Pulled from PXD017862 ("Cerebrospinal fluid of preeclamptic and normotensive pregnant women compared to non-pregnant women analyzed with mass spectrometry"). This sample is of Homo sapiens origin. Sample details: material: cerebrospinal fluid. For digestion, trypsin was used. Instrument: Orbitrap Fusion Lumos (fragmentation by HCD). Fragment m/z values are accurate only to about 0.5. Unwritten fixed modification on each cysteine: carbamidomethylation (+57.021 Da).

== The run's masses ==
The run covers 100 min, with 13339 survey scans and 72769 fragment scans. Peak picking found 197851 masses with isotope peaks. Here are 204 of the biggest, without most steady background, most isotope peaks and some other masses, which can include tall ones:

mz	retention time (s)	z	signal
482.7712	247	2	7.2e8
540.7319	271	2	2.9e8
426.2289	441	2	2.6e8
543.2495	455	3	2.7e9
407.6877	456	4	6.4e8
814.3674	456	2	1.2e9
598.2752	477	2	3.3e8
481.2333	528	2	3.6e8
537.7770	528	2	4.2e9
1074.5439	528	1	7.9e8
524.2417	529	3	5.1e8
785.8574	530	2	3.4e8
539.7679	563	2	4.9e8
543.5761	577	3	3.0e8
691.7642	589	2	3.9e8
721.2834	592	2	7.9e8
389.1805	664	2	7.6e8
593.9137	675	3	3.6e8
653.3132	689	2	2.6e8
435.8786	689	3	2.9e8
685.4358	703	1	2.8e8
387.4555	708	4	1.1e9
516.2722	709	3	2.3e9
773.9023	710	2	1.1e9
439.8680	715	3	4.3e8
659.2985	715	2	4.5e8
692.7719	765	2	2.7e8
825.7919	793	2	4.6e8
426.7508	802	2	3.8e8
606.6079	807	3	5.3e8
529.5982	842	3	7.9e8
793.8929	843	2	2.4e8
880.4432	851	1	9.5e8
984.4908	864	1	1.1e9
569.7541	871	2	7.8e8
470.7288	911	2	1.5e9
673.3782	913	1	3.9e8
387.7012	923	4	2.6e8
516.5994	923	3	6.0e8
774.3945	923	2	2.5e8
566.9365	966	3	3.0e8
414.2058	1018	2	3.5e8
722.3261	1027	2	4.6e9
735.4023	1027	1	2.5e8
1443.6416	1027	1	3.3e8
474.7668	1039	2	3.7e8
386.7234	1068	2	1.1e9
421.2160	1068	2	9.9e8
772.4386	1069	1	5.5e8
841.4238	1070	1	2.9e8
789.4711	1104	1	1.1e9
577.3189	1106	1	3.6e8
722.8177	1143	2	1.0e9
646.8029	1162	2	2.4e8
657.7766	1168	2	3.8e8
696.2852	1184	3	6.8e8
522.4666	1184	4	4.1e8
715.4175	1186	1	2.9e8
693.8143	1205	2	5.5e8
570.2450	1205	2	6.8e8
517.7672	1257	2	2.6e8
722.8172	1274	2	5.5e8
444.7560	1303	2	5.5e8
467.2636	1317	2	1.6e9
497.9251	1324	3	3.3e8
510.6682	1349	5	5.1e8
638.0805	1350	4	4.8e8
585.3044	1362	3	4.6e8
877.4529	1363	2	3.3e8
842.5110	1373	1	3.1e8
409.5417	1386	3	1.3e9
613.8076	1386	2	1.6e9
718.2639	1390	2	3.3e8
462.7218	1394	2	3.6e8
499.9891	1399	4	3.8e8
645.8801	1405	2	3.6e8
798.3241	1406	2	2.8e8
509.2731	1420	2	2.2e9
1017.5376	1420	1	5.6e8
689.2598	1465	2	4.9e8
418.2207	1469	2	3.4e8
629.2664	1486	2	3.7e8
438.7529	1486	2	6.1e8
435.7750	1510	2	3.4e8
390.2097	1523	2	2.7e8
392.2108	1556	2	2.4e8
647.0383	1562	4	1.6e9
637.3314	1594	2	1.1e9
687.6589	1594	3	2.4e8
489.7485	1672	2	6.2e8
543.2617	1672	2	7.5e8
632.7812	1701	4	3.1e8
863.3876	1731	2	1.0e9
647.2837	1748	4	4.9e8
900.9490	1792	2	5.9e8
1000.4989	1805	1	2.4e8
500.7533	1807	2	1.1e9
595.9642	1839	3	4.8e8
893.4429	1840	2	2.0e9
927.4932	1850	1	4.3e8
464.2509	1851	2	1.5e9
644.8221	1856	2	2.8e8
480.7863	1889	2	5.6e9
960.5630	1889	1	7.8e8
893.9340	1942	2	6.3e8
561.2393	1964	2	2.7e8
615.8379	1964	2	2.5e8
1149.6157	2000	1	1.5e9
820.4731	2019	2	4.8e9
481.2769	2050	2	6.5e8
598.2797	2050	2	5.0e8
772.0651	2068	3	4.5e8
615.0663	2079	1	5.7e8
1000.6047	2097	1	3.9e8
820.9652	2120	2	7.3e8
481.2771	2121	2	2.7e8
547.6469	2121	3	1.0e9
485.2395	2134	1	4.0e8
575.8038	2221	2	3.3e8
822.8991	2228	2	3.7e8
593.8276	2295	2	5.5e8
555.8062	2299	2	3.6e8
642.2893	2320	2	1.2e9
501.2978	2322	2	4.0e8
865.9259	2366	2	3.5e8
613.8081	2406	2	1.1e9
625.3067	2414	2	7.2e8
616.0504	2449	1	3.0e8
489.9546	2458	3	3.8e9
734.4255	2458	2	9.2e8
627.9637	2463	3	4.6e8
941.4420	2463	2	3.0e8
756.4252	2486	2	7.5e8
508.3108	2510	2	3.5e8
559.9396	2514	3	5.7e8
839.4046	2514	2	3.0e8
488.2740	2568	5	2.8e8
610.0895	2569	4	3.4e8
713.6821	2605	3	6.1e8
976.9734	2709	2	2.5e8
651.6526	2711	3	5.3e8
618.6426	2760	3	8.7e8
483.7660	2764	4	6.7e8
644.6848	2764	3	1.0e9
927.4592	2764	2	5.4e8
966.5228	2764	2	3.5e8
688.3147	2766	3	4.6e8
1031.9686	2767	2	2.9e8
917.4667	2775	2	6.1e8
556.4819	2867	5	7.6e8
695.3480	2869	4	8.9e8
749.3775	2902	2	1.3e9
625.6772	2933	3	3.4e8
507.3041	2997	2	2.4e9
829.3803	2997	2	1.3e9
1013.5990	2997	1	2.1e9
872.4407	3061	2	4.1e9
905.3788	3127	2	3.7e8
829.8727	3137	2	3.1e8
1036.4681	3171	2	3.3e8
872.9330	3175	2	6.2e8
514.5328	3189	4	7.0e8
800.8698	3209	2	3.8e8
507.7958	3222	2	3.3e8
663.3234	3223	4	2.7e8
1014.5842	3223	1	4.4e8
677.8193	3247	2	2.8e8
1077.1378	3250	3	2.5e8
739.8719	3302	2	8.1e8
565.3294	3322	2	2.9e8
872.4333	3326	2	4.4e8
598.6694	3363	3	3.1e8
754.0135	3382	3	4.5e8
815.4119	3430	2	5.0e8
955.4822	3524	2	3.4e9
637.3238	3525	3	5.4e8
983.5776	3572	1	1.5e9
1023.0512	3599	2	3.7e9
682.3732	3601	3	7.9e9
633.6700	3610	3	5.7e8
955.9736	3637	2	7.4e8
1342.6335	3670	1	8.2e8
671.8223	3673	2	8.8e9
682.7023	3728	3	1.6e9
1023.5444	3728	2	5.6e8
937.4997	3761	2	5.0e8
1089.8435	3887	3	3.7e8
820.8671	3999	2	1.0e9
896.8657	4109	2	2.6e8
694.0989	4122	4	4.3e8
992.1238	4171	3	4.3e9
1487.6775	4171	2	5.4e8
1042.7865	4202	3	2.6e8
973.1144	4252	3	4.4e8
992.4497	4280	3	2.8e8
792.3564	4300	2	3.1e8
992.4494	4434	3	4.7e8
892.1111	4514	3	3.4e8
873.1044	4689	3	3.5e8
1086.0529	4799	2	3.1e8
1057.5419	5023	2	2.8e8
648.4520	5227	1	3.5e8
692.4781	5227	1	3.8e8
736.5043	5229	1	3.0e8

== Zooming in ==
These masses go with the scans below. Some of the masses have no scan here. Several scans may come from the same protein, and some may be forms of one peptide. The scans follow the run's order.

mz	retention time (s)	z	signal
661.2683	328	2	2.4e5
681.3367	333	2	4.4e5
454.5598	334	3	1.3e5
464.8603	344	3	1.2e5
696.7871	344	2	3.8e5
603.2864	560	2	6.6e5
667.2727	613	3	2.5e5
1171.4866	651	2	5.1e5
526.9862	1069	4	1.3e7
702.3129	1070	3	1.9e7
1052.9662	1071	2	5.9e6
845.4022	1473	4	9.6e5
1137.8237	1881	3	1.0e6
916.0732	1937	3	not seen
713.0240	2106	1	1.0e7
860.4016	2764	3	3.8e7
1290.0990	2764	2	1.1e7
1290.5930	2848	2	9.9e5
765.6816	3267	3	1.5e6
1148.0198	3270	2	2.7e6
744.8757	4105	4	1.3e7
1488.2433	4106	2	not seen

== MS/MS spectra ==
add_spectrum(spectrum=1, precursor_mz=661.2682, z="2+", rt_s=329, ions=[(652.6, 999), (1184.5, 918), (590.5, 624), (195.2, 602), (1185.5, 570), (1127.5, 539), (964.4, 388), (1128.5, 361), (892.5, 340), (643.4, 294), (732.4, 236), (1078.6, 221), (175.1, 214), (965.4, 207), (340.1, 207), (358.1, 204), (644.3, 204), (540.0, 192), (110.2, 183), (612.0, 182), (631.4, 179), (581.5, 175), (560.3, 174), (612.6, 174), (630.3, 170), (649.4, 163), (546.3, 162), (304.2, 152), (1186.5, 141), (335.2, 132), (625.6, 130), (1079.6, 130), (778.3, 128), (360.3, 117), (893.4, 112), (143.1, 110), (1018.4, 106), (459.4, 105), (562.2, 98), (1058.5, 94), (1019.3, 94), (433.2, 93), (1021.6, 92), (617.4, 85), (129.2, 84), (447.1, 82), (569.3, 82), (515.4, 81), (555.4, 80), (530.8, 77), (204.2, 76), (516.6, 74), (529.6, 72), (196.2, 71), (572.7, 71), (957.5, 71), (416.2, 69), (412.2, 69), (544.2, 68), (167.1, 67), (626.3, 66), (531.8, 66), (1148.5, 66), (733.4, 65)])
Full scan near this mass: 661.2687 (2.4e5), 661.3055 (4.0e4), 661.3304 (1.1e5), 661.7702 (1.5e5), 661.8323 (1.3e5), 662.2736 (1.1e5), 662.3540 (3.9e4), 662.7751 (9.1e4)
Proposed peptides:
1) HGYGEESEEER | 0.99
From: Secretogranin-1 (CHGB, P05060)
Interpreted peaks: 175.1 y1, 304.2 y2, 433.2 y3, 562.2 y4, 649.4 y5, 778.3 y6, 964.4 y8, 1127.5 y9, 1184.5 y10, 195.2 b2, 358.1 b3, 1018.4 b9, 416.2 y3-NH3, 340.1 b3-H2O, 167.1 a2, 652.6 prec-H2O++, 965.4 y8 13C, 1128.5 y9 13C, 1185.5 y10 13C

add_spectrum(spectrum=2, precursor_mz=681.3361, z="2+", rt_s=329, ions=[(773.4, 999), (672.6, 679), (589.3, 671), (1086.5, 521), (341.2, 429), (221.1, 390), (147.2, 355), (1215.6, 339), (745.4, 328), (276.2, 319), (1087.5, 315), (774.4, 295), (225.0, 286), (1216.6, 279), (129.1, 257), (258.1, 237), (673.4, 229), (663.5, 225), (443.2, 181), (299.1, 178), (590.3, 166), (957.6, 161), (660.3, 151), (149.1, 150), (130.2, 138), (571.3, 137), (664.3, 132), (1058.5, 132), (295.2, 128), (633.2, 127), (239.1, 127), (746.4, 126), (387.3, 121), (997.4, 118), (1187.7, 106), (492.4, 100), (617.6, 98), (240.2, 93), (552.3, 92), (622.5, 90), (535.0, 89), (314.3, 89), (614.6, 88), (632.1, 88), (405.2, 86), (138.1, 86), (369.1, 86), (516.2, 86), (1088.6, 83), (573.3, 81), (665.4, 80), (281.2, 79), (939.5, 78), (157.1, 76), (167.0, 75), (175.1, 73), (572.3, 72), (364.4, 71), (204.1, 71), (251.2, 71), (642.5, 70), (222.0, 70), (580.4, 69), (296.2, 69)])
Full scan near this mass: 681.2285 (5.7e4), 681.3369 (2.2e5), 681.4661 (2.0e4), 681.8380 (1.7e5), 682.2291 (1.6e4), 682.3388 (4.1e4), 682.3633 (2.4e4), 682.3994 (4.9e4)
Proposed peptides:
1) RSSQGGSLPSEEK | 0.99
From: Secretogranin-1 (CHGB, P05060)
Interpreted peaks: 147.2 y1, 276.2 y2, 405.2 y3, 492.4 y4, 589.3 y5, 516.2 b5, 573.3 b6, 660.3 b7, 773.4 b8, 957.6 b10, 1086.5 b11, 1215.6 b12, 258.1 y2-H2O, 571.3 y5-H2O, 314.3 b3-NH3, 642.5 b7-H2O, 939.5 b10-H2O, 1058.5 a11, 129.1 a1 or y1-H2O, 387.3 b8++ or y3-H2O, 1187.7 y12-H2O or a12, 672.6 prec-H2O++, 590.3 y5 13C, 774.4 b8 13C, 1087.5 b11 13C, 1216.6 b12 13C

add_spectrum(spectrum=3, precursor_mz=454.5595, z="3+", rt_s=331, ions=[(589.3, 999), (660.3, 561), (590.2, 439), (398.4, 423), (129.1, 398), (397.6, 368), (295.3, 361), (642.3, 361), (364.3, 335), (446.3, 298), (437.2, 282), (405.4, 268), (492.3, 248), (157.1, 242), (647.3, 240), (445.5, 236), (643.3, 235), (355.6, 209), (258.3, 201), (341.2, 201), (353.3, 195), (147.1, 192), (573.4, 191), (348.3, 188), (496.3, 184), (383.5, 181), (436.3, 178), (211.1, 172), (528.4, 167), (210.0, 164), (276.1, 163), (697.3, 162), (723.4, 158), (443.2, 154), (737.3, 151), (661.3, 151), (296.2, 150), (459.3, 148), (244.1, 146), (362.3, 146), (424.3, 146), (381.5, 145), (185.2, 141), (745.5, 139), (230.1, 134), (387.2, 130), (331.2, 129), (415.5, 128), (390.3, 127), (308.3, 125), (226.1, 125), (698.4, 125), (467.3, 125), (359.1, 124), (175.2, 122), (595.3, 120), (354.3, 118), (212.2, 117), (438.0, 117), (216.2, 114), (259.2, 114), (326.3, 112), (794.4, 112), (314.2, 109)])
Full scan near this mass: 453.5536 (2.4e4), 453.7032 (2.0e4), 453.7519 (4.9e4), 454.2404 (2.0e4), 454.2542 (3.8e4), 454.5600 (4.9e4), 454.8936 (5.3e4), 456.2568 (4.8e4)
The same neutral mass as scan 2, at another charge and at about the same time. Recurring here: that scan's b6, b7, y1, y2, y4 and y5.
Proposed peptides:
1) RSSQGGSLPSEEK | 0.99
From: Secretogranin-1 (CHGB, P05060)
Interpreted peaks: 147.1 y1, 276.1 y2, 492.3 y4, 589.3 y5, 295.3 y5++, 244.1 b2, 331.2 b3, 459.3 b4, 573.4 b6, 660.3 b7, 226.1 b2-H2O, 314.2 b3-NH3, 642.3 b7-H2O, 216.2 a2, 129.1 a1 or y1-H2O, 387.2 b8++ or y3-H2O, 590.2 y5 13C, 661.3 b7 13C

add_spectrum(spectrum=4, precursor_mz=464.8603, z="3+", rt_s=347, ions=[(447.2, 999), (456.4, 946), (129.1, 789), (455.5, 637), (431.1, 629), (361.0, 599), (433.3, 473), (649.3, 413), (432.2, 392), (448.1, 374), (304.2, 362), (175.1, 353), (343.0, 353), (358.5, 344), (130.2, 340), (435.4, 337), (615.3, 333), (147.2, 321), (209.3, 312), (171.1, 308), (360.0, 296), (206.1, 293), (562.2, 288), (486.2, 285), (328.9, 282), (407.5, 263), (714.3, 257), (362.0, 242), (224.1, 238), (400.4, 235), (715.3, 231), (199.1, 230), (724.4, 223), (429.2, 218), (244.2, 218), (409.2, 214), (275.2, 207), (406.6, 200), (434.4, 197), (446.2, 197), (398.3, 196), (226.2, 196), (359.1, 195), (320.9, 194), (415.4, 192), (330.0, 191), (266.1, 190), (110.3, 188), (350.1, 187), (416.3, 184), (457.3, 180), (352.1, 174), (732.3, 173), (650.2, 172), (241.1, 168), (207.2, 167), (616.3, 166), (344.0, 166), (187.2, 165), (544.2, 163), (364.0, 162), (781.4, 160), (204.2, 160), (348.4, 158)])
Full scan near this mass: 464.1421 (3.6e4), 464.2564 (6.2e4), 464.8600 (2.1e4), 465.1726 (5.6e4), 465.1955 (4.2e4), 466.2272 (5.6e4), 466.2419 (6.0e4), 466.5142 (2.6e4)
Against scan 1, the neutral mass is about 71.04 Da heavier. Recurring here: that scan's y1, y2, y3, y4 and y5. Shifted by that mass: scan 1's b2 to 266.1 (b3 here), b3 to 429.2 (b4 here).
Proposed peptides:
1) AHGYGEESEEER | 0.99
From: Secretogranin-1 (CHGB, P05060)
Interpreted peaks: 175.1 y1, 304.2 y2, 433.3 y3, 562.2 y4, 649.3 y5, 209.3 b2, 266.1 b3, 429.2 b4, 486.2 b5, 615.3 b6, 544.2 y4-H2O, 616.3 b6 13C, 650.2 y5 13C

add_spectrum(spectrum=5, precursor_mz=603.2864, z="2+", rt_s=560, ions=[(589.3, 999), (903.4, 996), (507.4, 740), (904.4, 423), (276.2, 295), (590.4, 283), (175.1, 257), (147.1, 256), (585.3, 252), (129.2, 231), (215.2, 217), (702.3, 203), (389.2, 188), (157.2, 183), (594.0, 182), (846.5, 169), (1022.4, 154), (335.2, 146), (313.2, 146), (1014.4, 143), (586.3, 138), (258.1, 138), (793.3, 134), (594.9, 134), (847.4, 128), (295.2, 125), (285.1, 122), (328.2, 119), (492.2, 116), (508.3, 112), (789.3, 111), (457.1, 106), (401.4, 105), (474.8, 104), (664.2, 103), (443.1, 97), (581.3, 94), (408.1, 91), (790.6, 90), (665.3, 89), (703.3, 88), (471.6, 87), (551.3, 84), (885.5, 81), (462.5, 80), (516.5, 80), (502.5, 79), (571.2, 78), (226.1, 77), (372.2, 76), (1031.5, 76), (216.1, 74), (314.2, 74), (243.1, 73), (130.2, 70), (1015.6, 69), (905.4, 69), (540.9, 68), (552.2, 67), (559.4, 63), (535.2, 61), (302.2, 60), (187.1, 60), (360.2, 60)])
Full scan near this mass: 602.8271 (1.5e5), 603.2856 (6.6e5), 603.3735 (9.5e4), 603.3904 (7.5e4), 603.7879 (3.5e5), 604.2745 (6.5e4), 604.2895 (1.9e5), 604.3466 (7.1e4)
Relative to scan 3, the neutral mass is about 156.10 Da lighter. The peaks in common include scan 3's y2, y4 and y5. Shifted by that mass: that scan's b3 to 175.1 (b2 here).
Proposed peptides:
1) SSQGGSLPSEEK | 0.99
From: Secretogranin-1 (CHGB, P05060)
Interpreted peaks: 276.2 y2, 492.2 y4, 589.3 y5, 702.3 y6, 789.3 y7, 846.5 y8, 903.4 y9, 1031.5 y10, 516.5 y10++, 175.1 b2, 360.2 b4, 129.2 y1-H2O, 258.1 y2-H2O, 885.5 y9-H2O, 1014.4 y10-NH3, 507.4 y10-H2O++, 157.2 b2-H2O, 285.1 b3-H2O, 389.2 a5, 147.1 y1 or a2, 590.4 y5 13C, 703.3 y6 13C, 904.4 y9 13C, 1015.6 y10-NH3 13C

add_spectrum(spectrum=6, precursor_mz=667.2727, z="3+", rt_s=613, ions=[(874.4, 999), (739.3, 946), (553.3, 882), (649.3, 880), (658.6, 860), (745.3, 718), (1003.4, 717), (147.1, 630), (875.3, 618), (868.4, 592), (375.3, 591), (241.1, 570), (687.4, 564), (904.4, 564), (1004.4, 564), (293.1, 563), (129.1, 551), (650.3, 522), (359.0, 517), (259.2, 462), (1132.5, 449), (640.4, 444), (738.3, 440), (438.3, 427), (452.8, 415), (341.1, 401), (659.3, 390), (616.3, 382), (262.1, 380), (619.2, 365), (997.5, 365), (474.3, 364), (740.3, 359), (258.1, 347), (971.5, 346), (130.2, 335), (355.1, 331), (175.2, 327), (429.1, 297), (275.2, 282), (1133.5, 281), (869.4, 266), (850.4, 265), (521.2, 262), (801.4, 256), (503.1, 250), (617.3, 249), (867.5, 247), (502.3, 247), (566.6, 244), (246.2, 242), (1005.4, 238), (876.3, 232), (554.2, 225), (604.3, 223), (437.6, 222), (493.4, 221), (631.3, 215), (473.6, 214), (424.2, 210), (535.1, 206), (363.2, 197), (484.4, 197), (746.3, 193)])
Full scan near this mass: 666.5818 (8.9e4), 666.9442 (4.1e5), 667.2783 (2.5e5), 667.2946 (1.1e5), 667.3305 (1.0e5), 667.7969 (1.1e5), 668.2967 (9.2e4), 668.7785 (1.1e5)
Proposed peptides:
1) SQREDEEEEEGEN[Deamidated]YQK | 0.95
From: Secretogranin-1 (CHGB, P05060)
Interpreted peaks: 147.1 y1, 275.2 y2, 438.3 y3, 553.3 y4, 739.3 y6, 868.4 y7, 997.5 y8, 616.3 b5, 745.3 b6, 874.4 b7, 437.6 b7++, 1003.4 b8, 502.3 b8++, 1132.5 b9, 566.6 b9++, 631.3 b10++, 129.1 y1-H2O, 850.4 y7-H2O, 493.4 b8-H2O++, 554.2 y4 13C, 740.3 y6 13C, 746.3 b6 13C, 869.4 y7 13C, 875.3 b7 13C, 1004.4 b8 13C, 1133.5 b9 13C

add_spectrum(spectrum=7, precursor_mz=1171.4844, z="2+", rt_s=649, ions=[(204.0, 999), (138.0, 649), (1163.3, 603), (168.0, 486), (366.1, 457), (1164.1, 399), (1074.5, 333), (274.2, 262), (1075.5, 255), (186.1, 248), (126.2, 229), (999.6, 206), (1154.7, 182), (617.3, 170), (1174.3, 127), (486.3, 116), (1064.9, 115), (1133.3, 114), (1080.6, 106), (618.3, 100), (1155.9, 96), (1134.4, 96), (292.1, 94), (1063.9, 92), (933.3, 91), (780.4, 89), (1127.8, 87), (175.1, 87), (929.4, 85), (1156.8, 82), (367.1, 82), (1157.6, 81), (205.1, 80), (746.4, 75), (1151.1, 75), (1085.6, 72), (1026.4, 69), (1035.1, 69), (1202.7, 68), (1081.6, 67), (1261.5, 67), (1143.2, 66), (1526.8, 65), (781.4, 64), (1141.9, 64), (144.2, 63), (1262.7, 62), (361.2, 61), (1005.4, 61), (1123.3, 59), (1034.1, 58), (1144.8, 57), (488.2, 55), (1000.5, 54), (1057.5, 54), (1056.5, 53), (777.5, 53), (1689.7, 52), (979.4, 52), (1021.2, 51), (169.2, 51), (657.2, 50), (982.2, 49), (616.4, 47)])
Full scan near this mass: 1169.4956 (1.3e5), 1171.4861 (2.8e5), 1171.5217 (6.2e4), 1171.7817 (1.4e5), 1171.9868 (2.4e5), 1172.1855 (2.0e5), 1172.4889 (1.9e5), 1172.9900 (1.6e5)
Proposed peptides:
1) SQ[Deamidated]REDEEEEEGENYQKGER | 0.55
2) SQREDEEEEEGENYQ[Deamidated]KGER | 0.05
3) something unlisted | 0.40
Positional isomers that this scan does not fully resolve.
From: Secretogranin-1 (CHGB, P05060), if the peptide is right
Interpreted peaks for the first candidate: 175.1 y1, 361.2 y3, 780.4 y6, 1080.6 y9, 1063.9 y17++, 746.4 b6, 1133.3 b9, 1005.4 y8-H2O, 617.3 b5 or y5, 1081.6 y9 13C, 1134.4 b9 13C

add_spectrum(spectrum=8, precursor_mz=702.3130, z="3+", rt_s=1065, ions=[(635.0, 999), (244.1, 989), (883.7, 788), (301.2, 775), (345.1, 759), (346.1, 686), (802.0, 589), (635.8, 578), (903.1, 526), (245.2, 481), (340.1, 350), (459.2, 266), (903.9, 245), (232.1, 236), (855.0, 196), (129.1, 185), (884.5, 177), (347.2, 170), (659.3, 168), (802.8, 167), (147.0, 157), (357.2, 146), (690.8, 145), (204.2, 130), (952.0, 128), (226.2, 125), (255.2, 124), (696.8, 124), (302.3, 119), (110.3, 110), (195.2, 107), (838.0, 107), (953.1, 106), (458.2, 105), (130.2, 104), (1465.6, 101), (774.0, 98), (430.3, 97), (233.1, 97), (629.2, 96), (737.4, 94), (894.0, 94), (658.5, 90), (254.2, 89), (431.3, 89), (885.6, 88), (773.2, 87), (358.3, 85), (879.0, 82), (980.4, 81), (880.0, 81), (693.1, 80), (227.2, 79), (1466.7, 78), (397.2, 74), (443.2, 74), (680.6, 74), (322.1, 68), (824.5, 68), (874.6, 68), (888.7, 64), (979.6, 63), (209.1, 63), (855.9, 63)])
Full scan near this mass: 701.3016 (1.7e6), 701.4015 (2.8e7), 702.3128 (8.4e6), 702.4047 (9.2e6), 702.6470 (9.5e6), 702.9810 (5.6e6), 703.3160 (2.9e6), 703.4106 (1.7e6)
Proposed peptides:
1) MAHGYGEESEEERGLEPGK | 0.99
From: Secretogranin-1 (CHGB, P05060)
Interpreted peaks: 147.0 y1, 204.2 y2, 301.2 y3, 430.3 y4, 443.2 y8++, 680.6 y12++, 855.0 y15++, 883.7 y16++, 340.1 b3, 397.2 b4, 903.1 b16++, 129.1 y1-H2O, 874.6 y16-H2O++, 322.1 b3-H2O, 894.0 b16-H2O++, 635.0 y17+++ or b17+++, 110.3 imm(H)

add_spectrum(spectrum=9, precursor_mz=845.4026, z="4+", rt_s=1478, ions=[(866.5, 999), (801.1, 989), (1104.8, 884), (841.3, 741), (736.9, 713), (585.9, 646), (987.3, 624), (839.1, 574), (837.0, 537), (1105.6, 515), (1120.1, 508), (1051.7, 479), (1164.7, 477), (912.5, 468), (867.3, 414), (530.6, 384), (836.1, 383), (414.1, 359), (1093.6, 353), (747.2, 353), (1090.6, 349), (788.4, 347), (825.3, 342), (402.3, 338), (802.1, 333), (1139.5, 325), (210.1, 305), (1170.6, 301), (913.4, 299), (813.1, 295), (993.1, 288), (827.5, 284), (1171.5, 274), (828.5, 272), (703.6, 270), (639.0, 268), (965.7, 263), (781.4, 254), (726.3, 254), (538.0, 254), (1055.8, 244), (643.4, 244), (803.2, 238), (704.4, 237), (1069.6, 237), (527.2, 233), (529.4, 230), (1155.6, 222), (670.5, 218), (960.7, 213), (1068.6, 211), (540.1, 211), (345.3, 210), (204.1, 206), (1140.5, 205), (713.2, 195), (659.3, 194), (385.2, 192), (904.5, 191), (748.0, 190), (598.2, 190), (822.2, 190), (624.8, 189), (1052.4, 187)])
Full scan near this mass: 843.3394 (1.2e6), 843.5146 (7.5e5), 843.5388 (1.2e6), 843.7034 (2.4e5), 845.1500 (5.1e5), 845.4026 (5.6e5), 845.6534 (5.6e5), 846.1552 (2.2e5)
Proposed peptides:
1) LLRDPADASEAHESSSRGEAGAPGEEDIQGPTK selected as M+1 | 0.90
From: Secretogranin-1 (CHGB, P05060)
Interpreted peaks: 345.3 y3, 402.3 y4, 643.4 y6, 1170.6 y11, 585.9 y11++, 987.3 y20++, 1051.7 y21++, 1120.1 y22++, 1155.6 y23++, 866.5 y26+++, 781.4 b7, 1068.6 b10, 1139.5 b11, 639.0 b12++, 703.6 b13++, 670.5 b19+++, 713.2 b21+++, 1104.8 b22++, 736.9 b22+++, 788.4 b24+++, 385.2 y4-NH3, 747.2 y22+++ or b14++, 993.1 b29+++ or y30-H2O+++, 1140.5 b11 13C, 1171.5 y11 13C

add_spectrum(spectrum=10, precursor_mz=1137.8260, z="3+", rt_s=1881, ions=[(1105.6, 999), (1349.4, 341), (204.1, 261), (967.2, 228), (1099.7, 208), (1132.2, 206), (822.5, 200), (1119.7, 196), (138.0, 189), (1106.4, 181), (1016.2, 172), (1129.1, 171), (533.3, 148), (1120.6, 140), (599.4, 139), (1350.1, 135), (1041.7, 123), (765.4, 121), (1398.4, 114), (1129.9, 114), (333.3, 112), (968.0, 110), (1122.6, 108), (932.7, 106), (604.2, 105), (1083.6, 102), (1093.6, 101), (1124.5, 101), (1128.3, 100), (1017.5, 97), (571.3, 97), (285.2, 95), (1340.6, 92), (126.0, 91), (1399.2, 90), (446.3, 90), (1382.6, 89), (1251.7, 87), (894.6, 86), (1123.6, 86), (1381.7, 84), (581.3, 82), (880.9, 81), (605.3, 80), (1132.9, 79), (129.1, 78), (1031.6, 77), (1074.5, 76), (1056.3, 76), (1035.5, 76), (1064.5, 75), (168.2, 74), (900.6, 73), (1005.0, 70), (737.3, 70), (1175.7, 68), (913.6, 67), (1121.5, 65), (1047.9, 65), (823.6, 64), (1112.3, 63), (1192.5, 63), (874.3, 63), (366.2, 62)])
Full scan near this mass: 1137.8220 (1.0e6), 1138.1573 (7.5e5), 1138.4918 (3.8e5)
Proposed peptides:
1) SSQGGSLPSEEKGHPQEES[Phospho]EESNVSMASLGEK | 0.80
2) SSQGGSLPSEEKGHPQEESEES[Phospho]NVSMASLGEK | 0.05
3) something unlisted | 0.15
Positional isomers that this scan does not fully resolve.
From: Secretogranin-1 (CHGB, P05060)
Interpreted peaks for the first candidate: 333.3 y3, 446.3 y4, 533.3 y5, 604.2 y6, 822.5 y8, 1122.6 y11, 1251.7 y12, 1398.4 y25++, 1381.7 b14, 129.1 y1-H2O, 1128.3 y21-H3PO4++, 1192.5 y22-H3PO4++, 1340.6 y24-H2O++, 285.2 b3-H2O, 599.4 b7-H2O, 932.7 y25+++ or b18++, 1016.2 y18++ or b19++, 1349.4 y25-H3PO4++ or y24++, 1105.6 prec-H3PO4+++, 1132.2 prec-H2O+++, 823.6 y8 13C, 1123.6 y11 13C, 1382.6 b14 13C

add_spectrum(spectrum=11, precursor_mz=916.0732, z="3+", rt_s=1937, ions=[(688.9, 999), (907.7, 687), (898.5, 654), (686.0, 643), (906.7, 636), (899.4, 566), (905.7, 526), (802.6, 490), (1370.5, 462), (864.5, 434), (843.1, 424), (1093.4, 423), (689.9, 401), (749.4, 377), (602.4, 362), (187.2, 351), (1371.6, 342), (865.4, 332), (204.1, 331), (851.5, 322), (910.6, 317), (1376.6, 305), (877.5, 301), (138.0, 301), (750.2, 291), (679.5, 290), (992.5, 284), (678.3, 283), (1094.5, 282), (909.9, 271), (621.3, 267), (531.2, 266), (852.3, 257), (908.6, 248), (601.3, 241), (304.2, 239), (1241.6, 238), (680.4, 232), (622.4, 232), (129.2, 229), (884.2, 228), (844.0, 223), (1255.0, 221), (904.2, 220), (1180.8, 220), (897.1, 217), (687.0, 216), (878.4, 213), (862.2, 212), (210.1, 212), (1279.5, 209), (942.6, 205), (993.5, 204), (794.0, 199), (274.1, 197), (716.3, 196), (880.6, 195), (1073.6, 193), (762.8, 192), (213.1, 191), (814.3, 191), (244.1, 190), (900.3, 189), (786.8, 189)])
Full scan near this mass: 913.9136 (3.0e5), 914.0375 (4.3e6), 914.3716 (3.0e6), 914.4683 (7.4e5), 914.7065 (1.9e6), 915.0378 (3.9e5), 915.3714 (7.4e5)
Proposed peptides:
1) GEDSSEEKHLEEPGETQN[Deamidated]AFLNER | 0.90
2) GEDSSEEKHLEEPGETQNAFLN[Deamidated]ER | 0.05
Positional isomers that this scan does not fully resolve.
From: Secretogranin-1 (CHGB, P05060)
Interpreted peaks for the first candidate: 304.2 y2, 531.2 y4, 678.3 y5, 749.4 y6, 864.5 y7, 992.5 y8, 1093.4 y9, 1279.5 y11, 1376.6 y12, 688.9 y12++, 786.8 y20+++, 897.1 y23+++, 187.2 b2, 862.2 b8, 1241.6 b11, 621.3 b11++, 1370.5 b12, 686.0 b12++, 762.8 b14++, 716.3 b7-H2O, 274.1 a3, 993.5 y8 13C, 1371.6 b12 13C

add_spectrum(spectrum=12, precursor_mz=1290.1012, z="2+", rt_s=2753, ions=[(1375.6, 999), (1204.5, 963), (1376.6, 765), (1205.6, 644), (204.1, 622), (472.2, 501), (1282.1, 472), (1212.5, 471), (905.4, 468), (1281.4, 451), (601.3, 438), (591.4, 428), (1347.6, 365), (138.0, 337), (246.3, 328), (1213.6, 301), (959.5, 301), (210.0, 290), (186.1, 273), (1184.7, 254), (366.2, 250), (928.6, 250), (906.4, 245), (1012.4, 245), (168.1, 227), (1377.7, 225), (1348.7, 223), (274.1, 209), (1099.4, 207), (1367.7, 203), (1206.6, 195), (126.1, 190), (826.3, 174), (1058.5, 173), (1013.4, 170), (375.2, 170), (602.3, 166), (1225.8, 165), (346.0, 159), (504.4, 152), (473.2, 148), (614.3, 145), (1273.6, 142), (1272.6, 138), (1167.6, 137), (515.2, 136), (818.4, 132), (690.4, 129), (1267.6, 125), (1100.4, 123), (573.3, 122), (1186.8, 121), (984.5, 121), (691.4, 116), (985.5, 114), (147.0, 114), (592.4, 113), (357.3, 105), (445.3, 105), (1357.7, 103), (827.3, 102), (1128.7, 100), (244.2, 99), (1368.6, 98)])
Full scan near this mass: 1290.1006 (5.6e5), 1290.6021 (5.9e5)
Proposed peptides:
1) ERADEPQWSLYPSDSQVSEEVK | 0.99
From: Secretogranin-1 (CHGB, P05060)
Interpreted peaks: 147.0 y1, 246.3 y2, 375.2 y3, 504.4 y4, 591.4 y5, 690.4 y6, 818.4 y7, 905.4 y8, 1204.5 y11, 1367.7 y12, 1225.8 y21++, 472.2 b4, 601.3 b5, 826.3 b7, 1012.4 b8, 1099.4 b9, 1212.5 b10, 1375.6 b11, 1167.6 b20++, 1357.7 b11-H2O, 984.5 a8, 357.3 b3 or y3-H2O, 573.3 y5-H2O or a5, 1281.4 prec-H2O++, 473.2 b4 13C, 592.4 y5 13C, 602.3 b5 13C, 827.3 b7 13C, 906.4 y8 13C, 1013.4 b8 13C, 1100.4 b9 13C, 1205.6 y11 13C, 1213.6 b10 13C, 1368.6 y12 13C, 1376.6 b11 13C

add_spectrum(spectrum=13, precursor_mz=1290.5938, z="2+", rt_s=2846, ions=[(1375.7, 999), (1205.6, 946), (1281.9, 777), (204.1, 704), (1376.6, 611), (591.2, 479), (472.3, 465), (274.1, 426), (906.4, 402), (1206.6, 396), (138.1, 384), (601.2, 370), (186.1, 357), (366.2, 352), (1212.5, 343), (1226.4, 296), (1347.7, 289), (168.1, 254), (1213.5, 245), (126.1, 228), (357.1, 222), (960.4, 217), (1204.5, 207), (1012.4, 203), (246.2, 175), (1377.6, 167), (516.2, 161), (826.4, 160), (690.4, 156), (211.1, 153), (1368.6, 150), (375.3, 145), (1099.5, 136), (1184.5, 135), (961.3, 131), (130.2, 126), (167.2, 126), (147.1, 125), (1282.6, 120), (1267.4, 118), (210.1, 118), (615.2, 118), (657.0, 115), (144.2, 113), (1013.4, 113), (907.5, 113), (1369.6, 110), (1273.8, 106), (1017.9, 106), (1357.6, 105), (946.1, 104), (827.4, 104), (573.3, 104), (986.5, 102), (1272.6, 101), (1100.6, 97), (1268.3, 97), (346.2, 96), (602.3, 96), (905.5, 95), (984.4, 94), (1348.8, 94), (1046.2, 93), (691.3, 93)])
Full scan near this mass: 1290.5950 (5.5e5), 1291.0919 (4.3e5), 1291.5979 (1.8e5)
Compared with scan 12, the neutral mass is about 0.99 Da heavier. The peaks in common include scan 12's b9, b10, b11, y1, y2, y3, y5 and y6.
Proposed peptides:
1) ERADEPQWSLYPSDSQ[Deamidated]VSEEVK | 0.95
From: Secretogranin-1 (CHGB, P05060)
Interpreted peaks: 147.1 y1, 246.2 y2, 375.3 y3, 591.2 y5, 690.4 y6, 906.4 y8, 1205.6 y11, 1368.6 y12, 1226.4 y21++, 357.1 b3, 472.3 b4, 601.2 b5, 826.4 b7, 1012.4 b8, 1099.5 b9, 1212.5 b10, 1375.7 b11, 946.1 b16++, 1357.6 b11-H2O, 984.4 a8, 1184.5 a10, 573.3 a5 or y5-H2O, 1281.9 prec-H2O++, 602.3 b5 13C, 827.4 b7 13C, 907.5 y8 13C, 1013.4 b8 13C, 1100.6 b9 13C, 1206.6 y11 13C, 1213.5 b10 13C, 1369.6 y12 13C, 1376.6 b11 13C

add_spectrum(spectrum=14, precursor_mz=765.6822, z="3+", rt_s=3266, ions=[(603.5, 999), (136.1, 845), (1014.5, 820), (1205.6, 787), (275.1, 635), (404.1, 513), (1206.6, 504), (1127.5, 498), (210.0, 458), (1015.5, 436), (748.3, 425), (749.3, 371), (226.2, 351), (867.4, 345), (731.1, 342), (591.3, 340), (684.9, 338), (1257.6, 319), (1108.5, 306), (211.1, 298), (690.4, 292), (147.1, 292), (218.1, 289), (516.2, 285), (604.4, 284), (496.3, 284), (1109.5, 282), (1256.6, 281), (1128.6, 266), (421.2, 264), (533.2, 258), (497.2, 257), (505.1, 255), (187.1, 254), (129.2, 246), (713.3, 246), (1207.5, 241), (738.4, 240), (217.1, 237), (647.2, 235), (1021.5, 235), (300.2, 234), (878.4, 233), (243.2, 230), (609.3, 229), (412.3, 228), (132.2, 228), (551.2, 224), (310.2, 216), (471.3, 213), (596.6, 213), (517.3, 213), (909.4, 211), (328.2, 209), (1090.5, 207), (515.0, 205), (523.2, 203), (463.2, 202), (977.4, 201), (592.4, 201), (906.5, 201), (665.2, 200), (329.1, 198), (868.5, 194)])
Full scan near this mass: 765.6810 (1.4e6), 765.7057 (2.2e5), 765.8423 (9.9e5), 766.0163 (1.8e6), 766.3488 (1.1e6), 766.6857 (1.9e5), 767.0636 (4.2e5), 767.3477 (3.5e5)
Against scan 13, the neutral mass is about 285.15 Da lighter. The peaks in common include that scan's y1, y5, y6, y8 and y11. Moved by the same mass: scan 13's b4 to 187.1 (b2 here), b11 to 1090.5 (b9 here).
Proposed peptides:
1) ADEPQWSLYPSDSQ[Deamidated]VSEEVK | 0.95
From: Secretogranin-1 (CHGB, P05060)
Interpreted peaks: 147.1 y1, 591.3 y5, 690.4 y6, 906.5 y8, 1021.5 y9, 1108.5 y10, 1205.6 y11, 603.5 y11++, 684.9 y12++, 878.4 y15++, 187.1 b2, 1090.5 b9, 129.2 y1-H2O, 523.2 b5-H2O, 909.4 b8-H2O, 1256.6 b11-H2O, 136.1 imm(Y), 1206.6 y11 13C

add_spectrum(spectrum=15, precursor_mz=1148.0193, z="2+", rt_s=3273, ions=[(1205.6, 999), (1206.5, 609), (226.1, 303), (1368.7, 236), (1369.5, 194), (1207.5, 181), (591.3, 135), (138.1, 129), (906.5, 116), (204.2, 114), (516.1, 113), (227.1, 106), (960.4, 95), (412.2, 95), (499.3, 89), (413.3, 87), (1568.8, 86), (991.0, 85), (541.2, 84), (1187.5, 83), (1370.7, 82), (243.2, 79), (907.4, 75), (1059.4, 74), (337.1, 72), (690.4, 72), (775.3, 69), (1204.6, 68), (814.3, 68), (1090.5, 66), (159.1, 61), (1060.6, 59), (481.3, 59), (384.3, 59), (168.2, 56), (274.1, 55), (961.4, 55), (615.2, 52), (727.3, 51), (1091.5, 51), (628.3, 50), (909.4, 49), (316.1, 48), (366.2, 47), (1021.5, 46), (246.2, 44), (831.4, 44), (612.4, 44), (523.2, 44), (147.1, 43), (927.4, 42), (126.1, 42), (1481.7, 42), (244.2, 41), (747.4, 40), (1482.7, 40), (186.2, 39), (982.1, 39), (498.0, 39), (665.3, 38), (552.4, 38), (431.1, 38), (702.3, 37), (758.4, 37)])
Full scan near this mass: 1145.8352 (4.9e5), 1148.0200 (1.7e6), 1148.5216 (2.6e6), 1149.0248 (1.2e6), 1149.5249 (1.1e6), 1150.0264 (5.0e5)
Same neutral mass as scan 14, at another charge and at about the same time. Shared peaks include that scan's y1, y5, y6, y8, y9 and y11.
Proposed peptides:
1) ADEPQWSLYPSDSQ[Deamidated]VSEEVK | 0.95
From: Secretogranin-1 (CHGB, P05060)
Interpreted peaks: 147.1 y1, 246.2 y2, 591.3 y5, 690.4 y6, 906.5 y8, 1021.5 y9, 1205.6 y11, 1368.7 y12, 1481.7 y13, 1568.8 y14, 316.1 b3, 541.2 b5, 727.3 b6, 814.3 b7, 927.4 b8, 1187.5 b10, 523.2 b5-H2O, 909.4 b8-H2O, 907.4 y8 13C, 1206.5 y11 13C, 1369.5 y12 13C, 1482.7 y13 13C

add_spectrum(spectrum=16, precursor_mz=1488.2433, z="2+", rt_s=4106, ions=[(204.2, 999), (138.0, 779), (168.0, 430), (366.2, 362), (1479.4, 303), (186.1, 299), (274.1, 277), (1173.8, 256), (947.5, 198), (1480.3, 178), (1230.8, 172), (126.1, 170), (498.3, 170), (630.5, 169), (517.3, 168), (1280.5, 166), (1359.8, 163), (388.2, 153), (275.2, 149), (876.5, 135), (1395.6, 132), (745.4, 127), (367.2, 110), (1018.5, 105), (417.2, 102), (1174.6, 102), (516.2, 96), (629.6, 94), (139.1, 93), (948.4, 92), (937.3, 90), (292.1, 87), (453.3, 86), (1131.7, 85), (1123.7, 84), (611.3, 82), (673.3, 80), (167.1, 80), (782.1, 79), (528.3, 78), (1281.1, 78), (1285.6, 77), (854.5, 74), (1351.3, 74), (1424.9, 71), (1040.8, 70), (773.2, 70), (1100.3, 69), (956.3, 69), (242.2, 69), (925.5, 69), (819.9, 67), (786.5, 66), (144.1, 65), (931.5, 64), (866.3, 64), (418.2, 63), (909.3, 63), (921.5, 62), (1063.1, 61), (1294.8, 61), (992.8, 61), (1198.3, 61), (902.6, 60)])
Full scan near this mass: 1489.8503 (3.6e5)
Proposed peptides:
1) ADQ[Deamidated]TVLTEDEKKELENLAAMDLELQK | 0.95
From: Secretogranin-1 (CHGB, P05060)
Interpreted peaks: 275.2 y2, 388.2 y3, 517.3 y4, 630.5 y5, 745.4 y6, 876.5 y7, 947.5 y8, 1018.5 y9, 1131.7 y10, 937.3 y16++, 1123.7 y19++, 1230.8 y21++, 1280.5 y22++, 417.2 b4, 516.2 b5, 1359.8 b12, 1294.8 b23++, 1351.3 b24++, 498.3 b5-H2O, 611.3 b6-H2O, 956.3 b9-H2O, 1479.4 prec-H2O++, 948.4 y8 13C

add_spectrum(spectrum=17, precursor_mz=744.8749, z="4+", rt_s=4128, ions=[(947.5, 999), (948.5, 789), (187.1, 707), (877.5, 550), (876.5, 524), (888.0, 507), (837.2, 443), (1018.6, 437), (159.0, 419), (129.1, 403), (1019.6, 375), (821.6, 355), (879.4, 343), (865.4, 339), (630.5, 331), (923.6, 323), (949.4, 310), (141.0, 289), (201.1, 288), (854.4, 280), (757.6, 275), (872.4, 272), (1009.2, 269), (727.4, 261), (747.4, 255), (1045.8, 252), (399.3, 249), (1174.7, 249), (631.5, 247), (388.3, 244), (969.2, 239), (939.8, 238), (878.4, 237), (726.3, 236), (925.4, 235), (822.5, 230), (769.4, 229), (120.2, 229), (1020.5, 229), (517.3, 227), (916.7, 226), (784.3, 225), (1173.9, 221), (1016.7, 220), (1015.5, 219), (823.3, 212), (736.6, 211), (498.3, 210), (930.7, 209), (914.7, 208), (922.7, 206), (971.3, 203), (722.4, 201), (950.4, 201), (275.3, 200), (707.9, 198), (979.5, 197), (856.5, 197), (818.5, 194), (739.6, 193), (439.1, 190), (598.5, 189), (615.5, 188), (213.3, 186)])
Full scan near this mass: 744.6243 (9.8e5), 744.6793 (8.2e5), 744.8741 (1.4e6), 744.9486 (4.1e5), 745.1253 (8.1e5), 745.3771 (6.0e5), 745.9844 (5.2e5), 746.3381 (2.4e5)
Proposed peptides:
1) ADQTVLTEDEKKELEN[Deamidated]LAAMDLELQK selected as M+1 | 0.45
2) ADQ[Deamidated]TVLTEDEKKELENLAAMDLELQK selected as M+1 | 0.40
From: Secretogranin-1 (CHGB, P05060)
Interpreted peaks for the first candidate: 275.3 y2, 388.3 y3, 517.3 y4, 630.5 y5, 876.5 y7, 947.5 y8, 1018.6 y9, 1174.7 y20++, 854.4 y22+++, 888.0 y23+++, 930.7 y24+++, 187.1 b2, 865.4 b15++, 979.5 b17++, 129.1 y1-H2O, 727.4 y6-H2O, 399.3 b4-NH3, 498.3 b5-NH3, 856.5 b15-H2O++, 159.0 a2

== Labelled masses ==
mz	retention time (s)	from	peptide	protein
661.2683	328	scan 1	HGYGEESEEER	CHGB
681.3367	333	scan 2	RSSQGGSLPSEEK	CHGB
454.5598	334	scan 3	RSSQGGSLPSEEK	CHGB
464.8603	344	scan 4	AHGYGEESEEER	CHGB
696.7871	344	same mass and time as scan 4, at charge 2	AHGYGEESEEER	CHGB
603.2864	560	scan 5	SSQGGSLPSEEK	CHGB
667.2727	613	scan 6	SQREDEEEEEGEN[Deamidated]YQK	CHGB
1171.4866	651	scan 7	SQ[Deamidated]REDEEEEEGENYQKGER (uncertain)	CHGB, if the peptide is right
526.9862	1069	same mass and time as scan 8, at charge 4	MAHGYGEESEEERGLEPGK	CHGB
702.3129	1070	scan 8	MAHGYGEESEEERGLEPGK	CHGB
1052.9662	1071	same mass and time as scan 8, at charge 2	MAHGYGEESEEERGLEPGK	CHGB
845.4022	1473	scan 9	LLRDPADASEAHESSSRGEAGAPGEEDIQGPTK selected as M+1	CHGB
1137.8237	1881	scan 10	SSQGGSLPSEEKGHPQEES[Phospho]EESNVSMASLGEK (site uncertain)	CHGB
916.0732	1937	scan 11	GEDSSEEKHLEEPGETQN[Deamidated]AFLNER (site uncertain)	CHGB
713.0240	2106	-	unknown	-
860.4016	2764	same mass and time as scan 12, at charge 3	ERADEPQWSLYPSDSQVSEEVK	CHGB
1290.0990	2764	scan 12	ERADEPQWSLYPSDSQVSEEVK	CHGB
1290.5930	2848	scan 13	ERADEPQWSLYPSDSQ[Deamidated]VSEEVK	CHGB
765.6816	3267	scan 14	ADEPQWSLYPSDSQ[Deamidated]VSEEVK	CHGB
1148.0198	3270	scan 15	ADEPQWSLYPSDSQ[Deamidated]VSEEVK	CHGB
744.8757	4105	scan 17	ADQTVLTEDEKKELEN[Deamidated]LAAMDLELQK selected as M+1 (uncertain)	CHGB
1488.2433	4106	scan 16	ADQ[Deamidated]TVLTEDEKKELENLAAMDLELQK	CHGB

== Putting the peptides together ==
- Scans 1, 2, 3, 4, 5, 6, 8, 9, 10, 11, 12, 13, 14, 15, 16 and 17: 12 peptides of Secretogranin-1 (CHGB, P05060). These scans cover residues 85-117, 132-153, 160-175, 179-202, 292-324, 397-415 and 643-668 of its 677 residues. Scan 7 may belong here too.